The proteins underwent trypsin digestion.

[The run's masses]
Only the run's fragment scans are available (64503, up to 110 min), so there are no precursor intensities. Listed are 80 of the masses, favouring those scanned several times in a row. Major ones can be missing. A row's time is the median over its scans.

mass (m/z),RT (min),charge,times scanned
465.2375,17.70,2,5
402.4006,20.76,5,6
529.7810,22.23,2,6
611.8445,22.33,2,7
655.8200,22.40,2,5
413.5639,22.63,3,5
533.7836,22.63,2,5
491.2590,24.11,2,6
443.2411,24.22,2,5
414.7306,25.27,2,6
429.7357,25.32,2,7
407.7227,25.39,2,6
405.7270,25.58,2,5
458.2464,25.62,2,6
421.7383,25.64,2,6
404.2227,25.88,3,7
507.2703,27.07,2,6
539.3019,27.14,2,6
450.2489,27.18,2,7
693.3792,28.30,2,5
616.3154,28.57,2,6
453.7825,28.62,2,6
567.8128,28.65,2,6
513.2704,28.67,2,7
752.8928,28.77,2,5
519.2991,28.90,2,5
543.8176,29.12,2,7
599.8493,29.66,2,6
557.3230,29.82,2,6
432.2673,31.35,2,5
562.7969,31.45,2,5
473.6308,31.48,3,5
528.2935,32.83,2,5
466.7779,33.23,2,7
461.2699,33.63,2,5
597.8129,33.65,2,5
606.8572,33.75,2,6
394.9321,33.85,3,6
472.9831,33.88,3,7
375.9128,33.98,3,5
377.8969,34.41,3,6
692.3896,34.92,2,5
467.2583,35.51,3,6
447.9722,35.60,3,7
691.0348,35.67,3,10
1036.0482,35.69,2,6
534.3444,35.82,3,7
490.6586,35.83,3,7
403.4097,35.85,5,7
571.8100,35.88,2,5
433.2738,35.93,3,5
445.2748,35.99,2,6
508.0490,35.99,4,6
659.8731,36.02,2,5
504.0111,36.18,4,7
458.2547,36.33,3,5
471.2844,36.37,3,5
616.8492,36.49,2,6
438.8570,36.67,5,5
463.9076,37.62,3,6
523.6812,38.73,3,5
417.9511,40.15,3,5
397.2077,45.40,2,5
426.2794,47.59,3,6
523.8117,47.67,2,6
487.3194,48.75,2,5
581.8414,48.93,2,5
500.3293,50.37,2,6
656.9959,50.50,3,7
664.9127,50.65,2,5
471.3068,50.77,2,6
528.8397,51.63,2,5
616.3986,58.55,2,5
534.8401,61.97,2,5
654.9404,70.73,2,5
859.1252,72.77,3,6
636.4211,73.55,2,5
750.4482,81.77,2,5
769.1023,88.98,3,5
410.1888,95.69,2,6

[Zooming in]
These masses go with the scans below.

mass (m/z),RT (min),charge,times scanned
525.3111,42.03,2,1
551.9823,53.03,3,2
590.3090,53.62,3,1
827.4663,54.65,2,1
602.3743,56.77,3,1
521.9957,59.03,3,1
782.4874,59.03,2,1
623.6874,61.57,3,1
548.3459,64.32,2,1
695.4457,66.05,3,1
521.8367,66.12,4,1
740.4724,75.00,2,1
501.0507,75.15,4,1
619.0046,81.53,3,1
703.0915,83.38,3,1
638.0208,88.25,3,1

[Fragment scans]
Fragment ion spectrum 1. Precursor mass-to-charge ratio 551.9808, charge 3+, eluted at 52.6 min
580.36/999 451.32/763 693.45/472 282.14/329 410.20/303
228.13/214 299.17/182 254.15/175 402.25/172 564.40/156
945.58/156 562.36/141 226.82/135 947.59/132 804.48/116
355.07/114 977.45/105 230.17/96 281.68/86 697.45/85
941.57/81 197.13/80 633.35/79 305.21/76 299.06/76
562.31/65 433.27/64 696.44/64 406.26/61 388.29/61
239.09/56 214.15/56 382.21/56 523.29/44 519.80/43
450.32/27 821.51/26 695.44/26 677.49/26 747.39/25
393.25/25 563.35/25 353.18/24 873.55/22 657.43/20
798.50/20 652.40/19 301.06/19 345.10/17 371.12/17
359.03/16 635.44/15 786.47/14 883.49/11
Fragment ions: 451.32 [y(1) +K(tmtpro)] | 564.40 [y(2) +L] | 677.49 [y(3) +I] | 433.27 [b(1) +(tmtpro)-Q] | 562.31 [b(2) +E] | 633.35 [b(3) +A] | 747.39 [b(4) +N] | 977.45 [b(6) +N(deam)D] | 345.10 [NN(deam)D internal] | 305.21 [whole tag]
Suggested sequence: (tmtpro)-QEANN(deam)DILK(tmtpro) (highly likely, 90%) / (tmtpro)-QEAN(deam)NDILK(tmtpro) (less likely, 5%)

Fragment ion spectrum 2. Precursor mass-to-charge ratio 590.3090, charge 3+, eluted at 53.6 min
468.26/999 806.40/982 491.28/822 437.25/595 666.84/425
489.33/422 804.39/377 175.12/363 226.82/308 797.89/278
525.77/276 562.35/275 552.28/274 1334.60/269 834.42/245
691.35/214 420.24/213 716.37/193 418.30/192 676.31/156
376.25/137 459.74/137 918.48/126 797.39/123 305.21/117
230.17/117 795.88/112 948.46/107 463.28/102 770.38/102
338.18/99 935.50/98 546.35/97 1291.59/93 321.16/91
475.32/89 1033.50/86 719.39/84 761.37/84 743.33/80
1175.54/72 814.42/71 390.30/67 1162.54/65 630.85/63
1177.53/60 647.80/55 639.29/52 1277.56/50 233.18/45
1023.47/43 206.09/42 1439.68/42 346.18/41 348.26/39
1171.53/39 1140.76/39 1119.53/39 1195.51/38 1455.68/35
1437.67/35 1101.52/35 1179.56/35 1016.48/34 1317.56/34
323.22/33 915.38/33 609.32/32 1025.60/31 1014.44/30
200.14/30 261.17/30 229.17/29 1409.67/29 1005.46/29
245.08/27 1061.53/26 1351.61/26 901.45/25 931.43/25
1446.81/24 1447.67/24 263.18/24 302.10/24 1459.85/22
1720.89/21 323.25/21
Fragment ions: 175.12 [y(1) +R] | 338.18 [y(2) +Y] | 437.25 [y(3) +V] | 552.28 [y(4) +D] | 935.50 [y(7) +NLR] | 468.26 [y(7)^2] | 525.77 [y(8)^2 +D] | 1179.56 [y(9) +E] | 647.80 [y(10)^2 +D] | 1351.61 [y(11) +G] | 676.31 [y(11)^2] | 418.30 [b(1) +(tmtpro)-I] | 475.32 [b(2) +G] | 719.39 [b(4) +DE] | 834.42 [b(5) +D] | 948.46 [b(6) +N] | 609.32 [b(8)^2 +LR] | 666.84 [b(9)^2 +D] | 716.37 [b(10)^2 +V] | 321.16 [y(2)-NH3] | 691.35 [y(5)-NH3] | 346.18 [y(5)-NH3^2] | 918.48 [y(7)-NH3] | 459.74 [y(7)-NH3^2] | 1033.50 [y(8)-NH3] | 1162.54 [y(9)-NH3] | 1277.56 [y(10)-NH3] | 639.29 [y(10)-NH3^2] | 1334.60 [y(11)-NH3] | 931.43 [b(6)-NH3] | 390.30 [a(1)] | 562.35 [a(3)] | 245.08 [DE internal] | 302.10 [GDE internal] | 305.21 [whole tag]
Suggested sequence: (tmtpro)-IGDEDNLRDVYR (almost certain, 99%)

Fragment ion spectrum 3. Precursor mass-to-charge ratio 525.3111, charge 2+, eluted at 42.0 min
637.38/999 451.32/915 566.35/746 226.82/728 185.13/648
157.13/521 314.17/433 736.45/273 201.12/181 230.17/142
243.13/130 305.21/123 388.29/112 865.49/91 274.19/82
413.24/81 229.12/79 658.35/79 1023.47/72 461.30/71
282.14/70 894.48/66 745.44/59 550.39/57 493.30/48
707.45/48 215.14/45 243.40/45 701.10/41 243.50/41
Fragment ions: 451.32 [y(1) +K(tmtpro)] | 566.35 [y(2) +D] | 637.38 [y(3) +A] | 736.45 [y(4) +V] | 865.49 [y(5) +E] | 185.13 [b(2) +AL] | 314.17 [b(3) +E] | 413.24 [b(4) +V] | 157.13 [a(2)] | 201.12 [EV-CO internal] | 215.14 [LE-CO internal] | 229.12 [EV internal] | 243.13 [LE internal] | 305.21 [whole tag]
Suggested sequence: ALEVADK(tmtpro) (almost certain, 98%)

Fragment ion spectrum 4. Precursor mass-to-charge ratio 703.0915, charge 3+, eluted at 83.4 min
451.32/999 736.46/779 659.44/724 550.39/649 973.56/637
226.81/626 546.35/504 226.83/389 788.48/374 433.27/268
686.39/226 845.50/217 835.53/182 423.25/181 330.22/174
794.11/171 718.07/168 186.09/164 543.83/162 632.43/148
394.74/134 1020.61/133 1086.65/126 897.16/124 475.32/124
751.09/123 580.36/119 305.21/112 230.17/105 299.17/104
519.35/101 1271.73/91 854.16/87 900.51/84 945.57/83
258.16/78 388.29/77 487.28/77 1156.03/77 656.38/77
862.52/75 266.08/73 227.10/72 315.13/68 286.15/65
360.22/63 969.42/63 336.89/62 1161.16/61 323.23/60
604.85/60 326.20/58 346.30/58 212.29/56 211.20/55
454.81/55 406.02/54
Fragment ions: 451.32 [y(1) +K(tmtpro)] | 550.39 [y(2) +V] | 736.46 [y(3) +W] | 835.53 [y(4) +V] | 1020.61 [y(6) +GQ] | 433.27 [b(1) +(tmtpro)-Q] | 546.35 [b(2) +L] | 659.44 [b(3) +L] | 788.48 [b(4) +E] | 845.50 [b(5) +G] | 973.56 [b(6) +Q] | 1086.65 [b(7) +I] | 1271.73 [b(9) +GQ] | 360.22 [y(3)-NH3^2] | 945.57 [a(6)] | 186.09 [GQ internal] | 258.16 [VW-CO internal] | 286.15 [VW internal] | 299.17 [GQI internal] | 315.13 [EGQ internal] | 305.21 [whole tag]
Suggested sequence: (tmtpro)-QLLEGQIGQVWVK(tmtpro) with an M+1 precursor (almost certain, 99%)

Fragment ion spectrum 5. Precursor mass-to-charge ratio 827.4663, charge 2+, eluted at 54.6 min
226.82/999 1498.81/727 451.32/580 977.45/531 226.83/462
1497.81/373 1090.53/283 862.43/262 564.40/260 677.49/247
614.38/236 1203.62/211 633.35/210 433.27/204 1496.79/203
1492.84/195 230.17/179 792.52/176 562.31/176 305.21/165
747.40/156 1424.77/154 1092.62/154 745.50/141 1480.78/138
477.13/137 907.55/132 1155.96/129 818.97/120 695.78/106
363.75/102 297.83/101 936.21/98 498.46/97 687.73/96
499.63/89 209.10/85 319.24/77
The same neutral mass as scan 1, at another charge, but 2 min later. The peaks in common include that scan's b(1), b(2), b(3), b(4), b(6), y(1), y(2) and y(3).
Fragment ions: 451.32 [y(1) +K(tmtpro)] | 564.40 [y(2) +L] | 677.49 [y(3) +I] | 792.52 [y(4) +D] | 907.55 [y(5) +N(deam)] | 1092.62 [y(7) +AN] | 433.27 [b(1) +(tmtpro)-Q] | 562.31 [b(2) +E] | 633.35 [b(3) +A] | 747.40 [b(4) +N] | 862.43 [b(5) +N(deam)] | 977.45 [b(6) +D] | 1090.53 [b(7) +I] | 1203.62 [b(8) +L] | 305.21 [whole tag]
Suggested sequence: (tmtpro)-QEANN(deam)DILK(tmtpro) (almost certain, 99%)

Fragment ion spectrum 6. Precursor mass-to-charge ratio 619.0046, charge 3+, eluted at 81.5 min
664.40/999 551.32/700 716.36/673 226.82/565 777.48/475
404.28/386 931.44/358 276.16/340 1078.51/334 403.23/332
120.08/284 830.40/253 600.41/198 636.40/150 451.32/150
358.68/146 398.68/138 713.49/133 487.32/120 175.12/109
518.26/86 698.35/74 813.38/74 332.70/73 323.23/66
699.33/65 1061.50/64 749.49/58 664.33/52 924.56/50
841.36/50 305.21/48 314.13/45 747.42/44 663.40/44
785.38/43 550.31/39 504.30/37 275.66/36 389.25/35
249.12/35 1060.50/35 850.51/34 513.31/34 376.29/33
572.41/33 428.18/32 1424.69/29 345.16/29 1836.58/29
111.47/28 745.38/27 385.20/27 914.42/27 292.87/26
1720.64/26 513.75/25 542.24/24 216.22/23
Fragment ions: 175.12 [y(1) +R] | 403.23 [y(3) +VE] | 518.26 [y(4) +D] | 716.36 [y(6) +PT] | 358.68 [y(6)^2] | 830.40 [y(7) +N] | 931.44 [y(8) +T] | 1078.51 [y(9) +F] | 404.28 [b(1) +(tmtpro)-V] | 551.32 [b(2) +M(ox)] | 664.40 [b(3) +L] | 777.48 [b(4) +L] | 924.56 [b(5) +F] | 698.35 [y(6)-H2O] | 699.33 [y(6)-NH3] | 813.38 [y(7)-NH3] | 914.42 [y(8)-NH3] | 1060.50 [y(9)-H2O] | 1061.50 [y(9)-NH3] | 487.32 [b(2)-CH4SO] | 600.41 [b(3)-CH4SO] | 713.49 [b(4)-CH4SO] | 376.29 [a(1)] | 636.40 [a(3)] | 749.49 [a(4)] | 249.12 [FT internal] | 314.13 [PTD internal] | 428.18 [NPTD internal] | 542.24 [PTDVE internal] | 120.08 [immonium F] | 305.21 [whole tag]
Suggested sequence: (tmtpro)-VM(ox)LLFTNPTDVER (almost certain, 99%)

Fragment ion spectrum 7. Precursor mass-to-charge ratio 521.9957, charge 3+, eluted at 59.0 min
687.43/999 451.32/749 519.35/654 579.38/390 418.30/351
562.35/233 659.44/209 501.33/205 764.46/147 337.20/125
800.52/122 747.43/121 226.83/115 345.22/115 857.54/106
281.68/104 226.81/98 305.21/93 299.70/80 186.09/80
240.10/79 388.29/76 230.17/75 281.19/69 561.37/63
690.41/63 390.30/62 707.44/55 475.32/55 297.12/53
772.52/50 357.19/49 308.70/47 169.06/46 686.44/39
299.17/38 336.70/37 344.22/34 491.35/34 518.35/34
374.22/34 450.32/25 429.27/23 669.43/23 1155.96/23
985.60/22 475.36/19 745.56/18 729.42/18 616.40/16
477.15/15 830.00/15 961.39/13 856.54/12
Fragment ions: 451.32 [y(1) +K(tmtpro)] | 579.38 [y(2) +Q] | 707.44 [y(3) +Q] | 764.46 [y(4) +G] | 418.30 [b(1) +(tmtpro)-L] | 519.35 [b(2) +T] | 616.40 [b(3) +P] | 687.43 [b(4) +A] | 800.52 [b(5) +L] | 857.54 [b(6) +G] | 985.60 [b(7) +Q] | 561.37 [y(2)-H2O] | 562.35 [y(2)-NH3] | 281.68 [y(2)-NH3^2] | 690.41 [y(3)-NH3] | 747.43 [y(4)-NH3] | 374.22 [y(4)-NH3^2] | 501.33 [b(2)-H2O] | 669.43 [b(4)-H2O] | 390.30 [a(1)] | 491.35 [a(2)] | 659.44 [a(4)] | 772.52 [a(5)] | 186.09 [GQ internal] | 299.17 [LGQ internal] | 305.21 [whole tag]
Suggested sequence: (tmtpro)-LTPALGQQK(tmtpro) (almost certain, 99%)

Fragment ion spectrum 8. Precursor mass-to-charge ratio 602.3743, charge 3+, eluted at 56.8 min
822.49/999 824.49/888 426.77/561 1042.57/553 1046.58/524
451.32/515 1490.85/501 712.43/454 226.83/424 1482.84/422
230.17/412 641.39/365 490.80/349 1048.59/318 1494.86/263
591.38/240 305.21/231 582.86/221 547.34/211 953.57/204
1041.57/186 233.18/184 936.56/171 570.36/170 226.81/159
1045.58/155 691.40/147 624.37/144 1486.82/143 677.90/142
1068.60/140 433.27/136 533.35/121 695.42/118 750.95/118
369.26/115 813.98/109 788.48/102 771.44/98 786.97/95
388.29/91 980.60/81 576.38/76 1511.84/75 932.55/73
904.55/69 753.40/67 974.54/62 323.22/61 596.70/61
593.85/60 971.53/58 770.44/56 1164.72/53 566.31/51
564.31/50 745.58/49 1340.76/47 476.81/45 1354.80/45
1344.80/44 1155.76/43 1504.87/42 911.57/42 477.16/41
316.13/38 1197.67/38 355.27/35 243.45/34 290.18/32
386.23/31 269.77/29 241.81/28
Fragment ions: 451.32 [y(1) +K(tmtpro)] | 641.39 [y(2) +W(kyn)] | 712.43 [y(3) +A] | 953.57 [y(5) +QL] | 1068.60 [y(6) +D] | 369.26 [b(1)^2 +(tmtpro)-K(tmtpro)] | 426.77 [b(2)^2 +D] | 980.60 [b(3) +Q] | 490.80 [b(3)^2] | 547.34 [b(4)^2 +L] | 1164.72 [b(5) +A] | 582.86 [b(5)^2] | 1354.80 [b(6) +W(kyn)] | 677.90 [b(6)^2] | 624.37 [y(2)-NH3] | 596.70 [precursor-NH3^3] | 305.21 [whole tag]
Suggested sequence: (tmtpro)-K(tmtpro)DQLAW(kyn)K(tmtpro) (highly likely, 90%)

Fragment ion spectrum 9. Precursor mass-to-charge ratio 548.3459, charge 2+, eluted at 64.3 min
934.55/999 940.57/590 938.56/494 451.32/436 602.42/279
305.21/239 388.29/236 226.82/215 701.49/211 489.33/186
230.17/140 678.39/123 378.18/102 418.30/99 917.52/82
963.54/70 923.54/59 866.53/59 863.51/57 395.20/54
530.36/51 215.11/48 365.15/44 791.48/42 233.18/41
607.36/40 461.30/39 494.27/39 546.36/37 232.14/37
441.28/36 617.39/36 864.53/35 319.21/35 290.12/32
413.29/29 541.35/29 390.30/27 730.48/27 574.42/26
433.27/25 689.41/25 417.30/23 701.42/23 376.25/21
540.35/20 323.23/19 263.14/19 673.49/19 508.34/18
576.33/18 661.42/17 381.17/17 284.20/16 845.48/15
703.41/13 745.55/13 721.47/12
Fragment ions: 232.14 [y(2) +GR] | 395.20 [y(3) +Y] | 494.27 [y(4) +V] | 607.36 [y(5) +I] | 678.39 [y(6) +A] | 418.30 [b(1) +(tmtpro)-L] | 489.33 [b(2) +A] | 602.42 [b(3) +I] | 701.49 [b(4) +V] | 215.11 [y(2)-NH3] | 378.18 [y(3)-NH3] | 390.30 [a(1)] | 574.42 [a(3)] | 673.49 [a(4)] | 284.20 [AIV internal] | 305.21 [whole tag]
Suggested sequence: (tmtpro)-LAIVYGR (almost certain, 99%)

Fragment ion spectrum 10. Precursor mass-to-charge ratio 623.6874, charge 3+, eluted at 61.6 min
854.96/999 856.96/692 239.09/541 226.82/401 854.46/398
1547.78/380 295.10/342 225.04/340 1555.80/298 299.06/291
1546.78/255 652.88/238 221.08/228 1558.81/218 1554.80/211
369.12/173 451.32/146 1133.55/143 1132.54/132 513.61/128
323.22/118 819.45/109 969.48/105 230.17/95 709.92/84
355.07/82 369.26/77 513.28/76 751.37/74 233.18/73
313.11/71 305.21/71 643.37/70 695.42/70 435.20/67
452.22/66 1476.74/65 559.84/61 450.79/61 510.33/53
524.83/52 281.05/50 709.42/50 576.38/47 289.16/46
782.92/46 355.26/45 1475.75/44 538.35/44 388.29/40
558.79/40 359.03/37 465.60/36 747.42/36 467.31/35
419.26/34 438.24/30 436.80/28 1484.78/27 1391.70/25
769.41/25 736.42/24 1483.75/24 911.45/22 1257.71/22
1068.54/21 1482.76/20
Fragment ions: 289.16 [y(3) +GGR] | 452.22 [y(4) +Y] | 751.37 [y(7) +EGI] | 969.48 [y(9) +FA] | 1132.54 [y(10) +Y] | 369.26 [b(1)^2 +(tmtpro)-K(tmtpro)] | 450.79 [b(2)^2 +Y] | 559.84 [b(4)^2 +FA] | 652.88 [b(6)^2 +EG] | 709.42 [b(7)^2 +I] | 435.20 [y(4)-NH3] | 305.21 [whole tag] | 709.92 [b(7)^2+i] | 1133.55 [y(10)+i]
Suggested sequence: (tmtpro)-K(tmtpro)YFAEGIYGGR (highly likely, 90%)

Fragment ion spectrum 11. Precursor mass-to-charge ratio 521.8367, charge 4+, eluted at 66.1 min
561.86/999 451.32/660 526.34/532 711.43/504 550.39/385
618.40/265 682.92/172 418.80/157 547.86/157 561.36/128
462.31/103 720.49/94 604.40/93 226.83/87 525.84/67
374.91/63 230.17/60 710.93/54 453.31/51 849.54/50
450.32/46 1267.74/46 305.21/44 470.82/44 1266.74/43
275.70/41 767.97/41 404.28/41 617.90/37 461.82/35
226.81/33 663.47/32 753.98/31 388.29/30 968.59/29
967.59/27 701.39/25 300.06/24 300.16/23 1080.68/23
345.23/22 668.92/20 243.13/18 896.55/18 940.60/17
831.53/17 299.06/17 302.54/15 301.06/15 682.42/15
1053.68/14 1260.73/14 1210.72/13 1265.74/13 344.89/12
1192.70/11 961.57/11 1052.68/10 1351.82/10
Fragment ions: 451.32 [y(1) +K(tmtpro)] | 550.39 [y(2) +V] | 275.70 [y(2)^2] | 663.47 [y(3) +L] | 720.49 [y(4) +G] | 849.54 [y(5) +E] | 404.28 [b(1) +(tmtpro)-V] | 418.80 [b(2)^2 +K(tmtpro)] | 462.31 [b(3)^2 +S] | 526.34 [b(4)^2 +Q] | 561.86 [b(5)^2 +A] | 618.40 [b(6)^2 +I] | 682.92 [b(7)^2 +E] | 711.43 [b(8)^2 +G] | 767.97 [b(9)^2 +L] | 831.53 [y(5)-H2O] | 453.31 [b(3)-H2O^2] | 243.13 [IE internal] | 300.16 [IEG internal] | 305.21 [whole tag]
Suggested sequence: (tmtpro)-VK(tmtpro)SQAIEGLVK(tmtpro) (almost certain, 99%)

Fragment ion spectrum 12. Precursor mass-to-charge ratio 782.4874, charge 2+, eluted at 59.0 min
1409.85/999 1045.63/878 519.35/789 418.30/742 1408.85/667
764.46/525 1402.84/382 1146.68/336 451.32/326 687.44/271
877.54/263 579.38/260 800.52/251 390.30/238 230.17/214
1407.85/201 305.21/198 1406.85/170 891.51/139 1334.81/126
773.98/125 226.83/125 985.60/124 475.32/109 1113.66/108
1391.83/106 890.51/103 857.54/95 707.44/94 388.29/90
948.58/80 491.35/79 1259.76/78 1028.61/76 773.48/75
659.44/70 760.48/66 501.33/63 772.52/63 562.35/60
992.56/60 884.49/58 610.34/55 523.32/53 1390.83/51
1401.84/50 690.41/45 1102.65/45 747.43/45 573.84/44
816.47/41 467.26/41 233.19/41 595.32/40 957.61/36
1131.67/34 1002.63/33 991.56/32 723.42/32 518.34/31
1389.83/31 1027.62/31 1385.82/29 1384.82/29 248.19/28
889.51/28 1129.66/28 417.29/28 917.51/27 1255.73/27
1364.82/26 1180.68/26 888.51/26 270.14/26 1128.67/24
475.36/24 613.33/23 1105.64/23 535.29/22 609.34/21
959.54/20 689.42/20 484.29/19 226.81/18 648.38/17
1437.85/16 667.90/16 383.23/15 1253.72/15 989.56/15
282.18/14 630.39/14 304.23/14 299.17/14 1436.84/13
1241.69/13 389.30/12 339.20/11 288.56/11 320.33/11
The same neutral mass as scan 7, in a different charge state and at about the same time. Shared peaks include scan 7's b(4), b(5), b(6), b(7), y(1), y(2), y(3) and y(4).
Fragment ions: 451.32 [y(1) +K(tmtpro)] | 579.38 [y(2) +Q] | 707.44 [y(3) +Q] | 764.46 [y(4) +G] | 877.54 [y(5) +L] | 948.58 [y(6) +A] | 1045.63 [y(7) +P] | 523.32 [y(7)^2] | 1146.68 [y(8) +T] | 573.84 [y(8)^2] | 418.30 [b(1) +(tmtpro)-L] | 519.35 [b(2) +T] | 687.44 [b(4) +PA] | 800.52 [b(5) +L] | 857.54 [b(6) +G] | 985.60 [b(7) +Q] | 1113.66 [b(8) +Q] | 562.35 [y(2)-NH3] | 689.42 [y(3)-H2O] | 690.41 [y(3)-NH3] | 747.43 [y(4)-NH3] | 1028.61 [y(7)-NH3] | 1128.67 [y(8)-H2O] | 1129.66 [y(8)-NH3] | 501.33 [b(2)-H2O] | 390.30 [a(1)] | 491.35 [a(2)] | 659.44 [a(4)] | 772.52 [a(5)] | 957.61 [a(7)] | 773.48 [precursor-H2O^2] | 773.98 [precursor-NH3^2] | 270.14 [TPA internal] | 282.18 [PAL internal] | 299.17 [LGQ internal] | 339.20 [PALG internal] | 383.23 [TPAL internal] | 467.26 [PALGQ internal] | 595.32 [PALGQQ internal] | 305.21 [whole tag]
Suggested sequence: (tmtpro)-LTPALGQQK(tmtpro) (almost certain, 99%)

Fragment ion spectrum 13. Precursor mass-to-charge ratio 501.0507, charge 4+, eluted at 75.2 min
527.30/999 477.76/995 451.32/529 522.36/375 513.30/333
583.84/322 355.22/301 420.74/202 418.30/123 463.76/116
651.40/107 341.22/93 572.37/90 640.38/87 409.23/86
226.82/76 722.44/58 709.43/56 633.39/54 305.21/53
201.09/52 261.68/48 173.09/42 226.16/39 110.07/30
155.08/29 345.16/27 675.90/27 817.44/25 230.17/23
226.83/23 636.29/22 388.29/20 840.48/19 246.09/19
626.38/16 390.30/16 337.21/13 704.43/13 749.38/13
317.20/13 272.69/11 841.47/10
Fragment ions: 451.32 [y(1) +K(tmtpro)] | 226.16 [y(1)^2] | 522.36 [y(2) +A] | 261.68 [y(2)^2] | 651.40 [y(3) +E] | 722.44 [y(4) +A] | 418.30 [b(1) +(tmtpro)-L] | 572.37 [b(3) +PG] | 709.43 [b(4) +H] | 355.22 [b(4)^2] | 840.48 [b(5) +M] | 420.74 [b(5)^2] | 477.76 [b(6)^2 +N] | 527.30 [b(7)^2 +V] | 583.84 [b(8)^2 +L] | 640.38 [b(9)^2 +L] | 675.90 [b(10)^2 +A] | 633.39 [y(3)-H2O] | 317.20 [y(3)-H2O^2] | 704.43 [y(4)-H2O] | 390.30 [a(1)] | 155.08 [PG internal] | 173.09 [AE-CO internal] | 201.09 [AE internal] | 246.09 [MN internal] | 345.16 [MNV internal] | 636.29 [PGHMNV internal] | 110.07 [immonium H] | 305.21 [whole tag]
Suggested sequence: (tmtpro)-LPGHMNVLLAEAK(tmtpro) (almost certain, 99%)

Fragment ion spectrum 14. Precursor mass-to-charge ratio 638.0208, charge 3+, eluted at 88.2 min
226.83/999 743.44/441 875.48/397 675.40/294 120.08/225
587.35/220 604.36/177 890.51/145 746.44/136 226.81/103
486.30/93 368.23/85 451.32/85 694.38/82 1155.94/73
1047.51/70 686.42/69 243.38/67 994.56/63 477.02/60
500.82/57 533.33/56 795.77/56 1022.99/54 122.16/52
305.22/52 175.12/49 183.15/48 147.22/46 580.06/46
Fragment ions: 175.12 [y(1) +R] | 486.30 [y(4) +TPI] | 587.35 [y(5) +T] | 686.42 [y(6) +V] | 743.44 [y(7) +G] | 890.51 [y(8) +F] | 533.33 [b(2) +(tmtpro)-ID] | 604.36 [b(3) +A] | 675.40 [b(4) +A] | 746.44 [b(5) +A] | 875.48 [b(6) +E] | 368.23 [y(3)-NH3] | 120.08 [immonium F] | 305.22 [whole tag]
Suggested sequence: (tmtpro)-IDAAAEFFGVTTPIR (almost certain, 99%)

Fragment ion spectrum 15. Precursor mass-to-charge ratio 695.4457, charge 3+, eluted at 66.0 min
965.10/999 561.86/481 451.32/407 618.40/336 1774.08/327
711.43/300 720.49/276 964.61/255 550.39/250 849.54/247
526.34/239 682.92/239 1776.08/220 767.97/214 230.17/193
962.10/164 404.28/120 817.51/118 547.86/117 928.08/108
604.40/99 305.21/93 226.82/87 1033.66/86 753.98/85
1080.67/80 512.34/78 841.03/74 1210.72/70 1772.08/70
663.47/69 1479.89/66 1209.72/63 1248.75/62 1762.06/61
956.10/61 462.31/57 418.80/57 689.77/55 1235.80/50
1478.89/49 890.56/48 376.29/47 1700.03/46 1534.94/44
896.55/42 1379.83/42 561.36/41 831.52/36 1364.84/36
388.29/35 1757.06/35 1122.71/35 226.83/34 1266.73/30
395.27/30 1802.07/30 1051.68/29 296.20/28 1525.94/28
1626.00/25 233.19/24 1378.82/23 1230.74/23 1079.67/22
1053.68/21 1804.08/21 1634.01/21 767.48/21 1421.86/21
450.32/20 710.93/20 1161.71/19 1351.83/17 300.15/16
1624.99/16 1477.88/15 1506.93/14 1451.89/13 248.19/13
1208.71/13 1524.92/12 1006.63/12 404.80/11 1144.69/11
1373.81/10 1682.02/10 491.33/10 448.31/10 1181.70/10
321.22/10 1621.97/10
Same neutral mass as scan 11, at another charge and at about the same time. Recurring here: that scan's b(7)^2, b(8)^2, b(9)^2, y(1), y(2), y(3), y(4) and y(5).
Fragment ions: 451.32 [y(1) +K(tmtpro)] | 550.39 [y(2) +V] | 663.47 [y(3) +L] | 720.49 [y(4) +G] | 849.54 [y(5) +E] | 1033.66 [y(7) +AI] | 1161.71 [y(8) +Q] | 1248.75 [y(9) +S] | 841.03 [y(10)^2 +K(tmtpro)] | 404.28 [b(1) +(tmtpro)-V] | 418.80 [b(2)^2 +K(tmtpro)] | 462.31 [b(3)^2 +S] | 1051.68 [b(4) +Q] | 526.34 [b(4)^2] | 1122.71 [b(5) +A] | 561.86 [b(5)^2] | 1235.80 [b(6) +I] | 618.40 [b(6)^2] | 1364.84 [b(7) +E] | 682.92 [b(7)^2] | 1421.86 [b(8) +G] | 711.43 [b(8)^2] | 1534.94 [b(9) +L] | 767.97 [b(9)^2] | 1634.01 [b(10) +V] | 817.51 [b(10)^2] | 831.52 [y(5)-H2O] | 1144.69 [y(8)-NH3] | 1230.74 [y(9)-H2O] | 376.29 [a(1)] | 689.77 [precursor-NH3^3] | 300.15 [IEG internal] | 305.21 [whole tag]
Suggested sequence: (tmtpro)-VK(tmtpro)SQAIEGLVK(tmtpro) (almost certain, 99%)

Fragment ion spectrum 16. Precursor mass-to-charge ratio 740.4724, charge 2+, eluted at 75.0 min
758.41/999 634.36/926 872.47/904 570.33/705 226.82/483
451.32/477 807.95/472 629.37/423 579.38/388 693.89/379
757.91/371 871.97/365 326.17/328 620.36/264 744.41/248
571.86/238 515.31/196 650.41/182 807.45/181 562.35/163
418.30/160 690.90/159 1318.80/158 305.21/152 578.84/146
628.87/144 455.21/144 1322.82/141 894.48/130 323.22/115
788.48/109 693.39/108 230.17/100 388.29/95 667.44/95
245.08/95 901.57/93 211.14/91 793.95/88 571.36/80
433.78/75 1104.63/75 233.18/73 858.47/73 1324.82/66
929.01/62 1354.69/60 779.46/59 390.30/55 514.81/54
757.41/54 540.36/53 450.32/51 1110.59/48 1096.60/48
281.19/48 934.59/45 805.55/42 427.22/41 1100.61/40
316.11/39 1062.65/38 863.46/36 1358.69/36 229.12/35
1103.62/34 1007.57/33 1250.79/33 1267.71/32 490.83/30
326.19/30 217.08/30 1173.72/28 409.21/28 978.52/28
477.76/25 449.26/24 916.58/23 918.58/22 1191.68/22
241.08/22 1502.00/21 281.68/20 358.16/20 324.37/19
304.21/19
Fragment ions: none made
Suggested sequence: not identified

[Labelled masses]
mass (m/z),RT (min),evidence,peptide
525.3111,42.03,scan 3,ALEVADK(tmtpro)
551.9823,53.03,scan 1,(tmtpro)-QEANN(deam)DILK(tmtpro) (site uncertain)
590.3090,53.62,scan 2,(tmtpro)-IGDEDNLRDVYR
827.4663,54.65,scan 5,(tmtpro)-QEANN(deam)DILK(tmtpro)
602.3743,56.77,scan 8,(tmtpro)-K(tmtpro)DQLAW(kyn)K(tmtpro)
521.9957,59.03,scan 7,(tmtpro)-LTPALGQQK(tmtpro)
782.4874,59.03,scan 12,(tmtpro)-LTPALGQQK(tmtpro)
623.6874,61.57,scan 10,(tmtpro)-K(tmtpro)YFAEGIYGGR
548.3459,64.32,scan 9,(tmtpro)-LAIVYGR
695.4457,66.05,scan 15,(tmtpro)-VK(tmtpro)SQAIEGLVK(tmtpro)
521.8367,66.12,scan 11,(tmtpro)-VK(tmtpro)SQAIEGLVK(tmtpro)
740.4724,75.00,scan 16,no label
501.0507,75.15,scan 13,(tmtpro)-LPGHMNVLLAEAK(tmtpro)
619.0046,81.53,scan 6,(tmtpro)-VM(ox)LLFTNPTDVER
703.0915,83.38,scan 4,(tmtpro)-QLLEGQIGQVWVK(tmtpro) with an M+1 precursor
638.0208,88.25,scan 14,(tmtpro)-IDAAAEFFGVTTPIR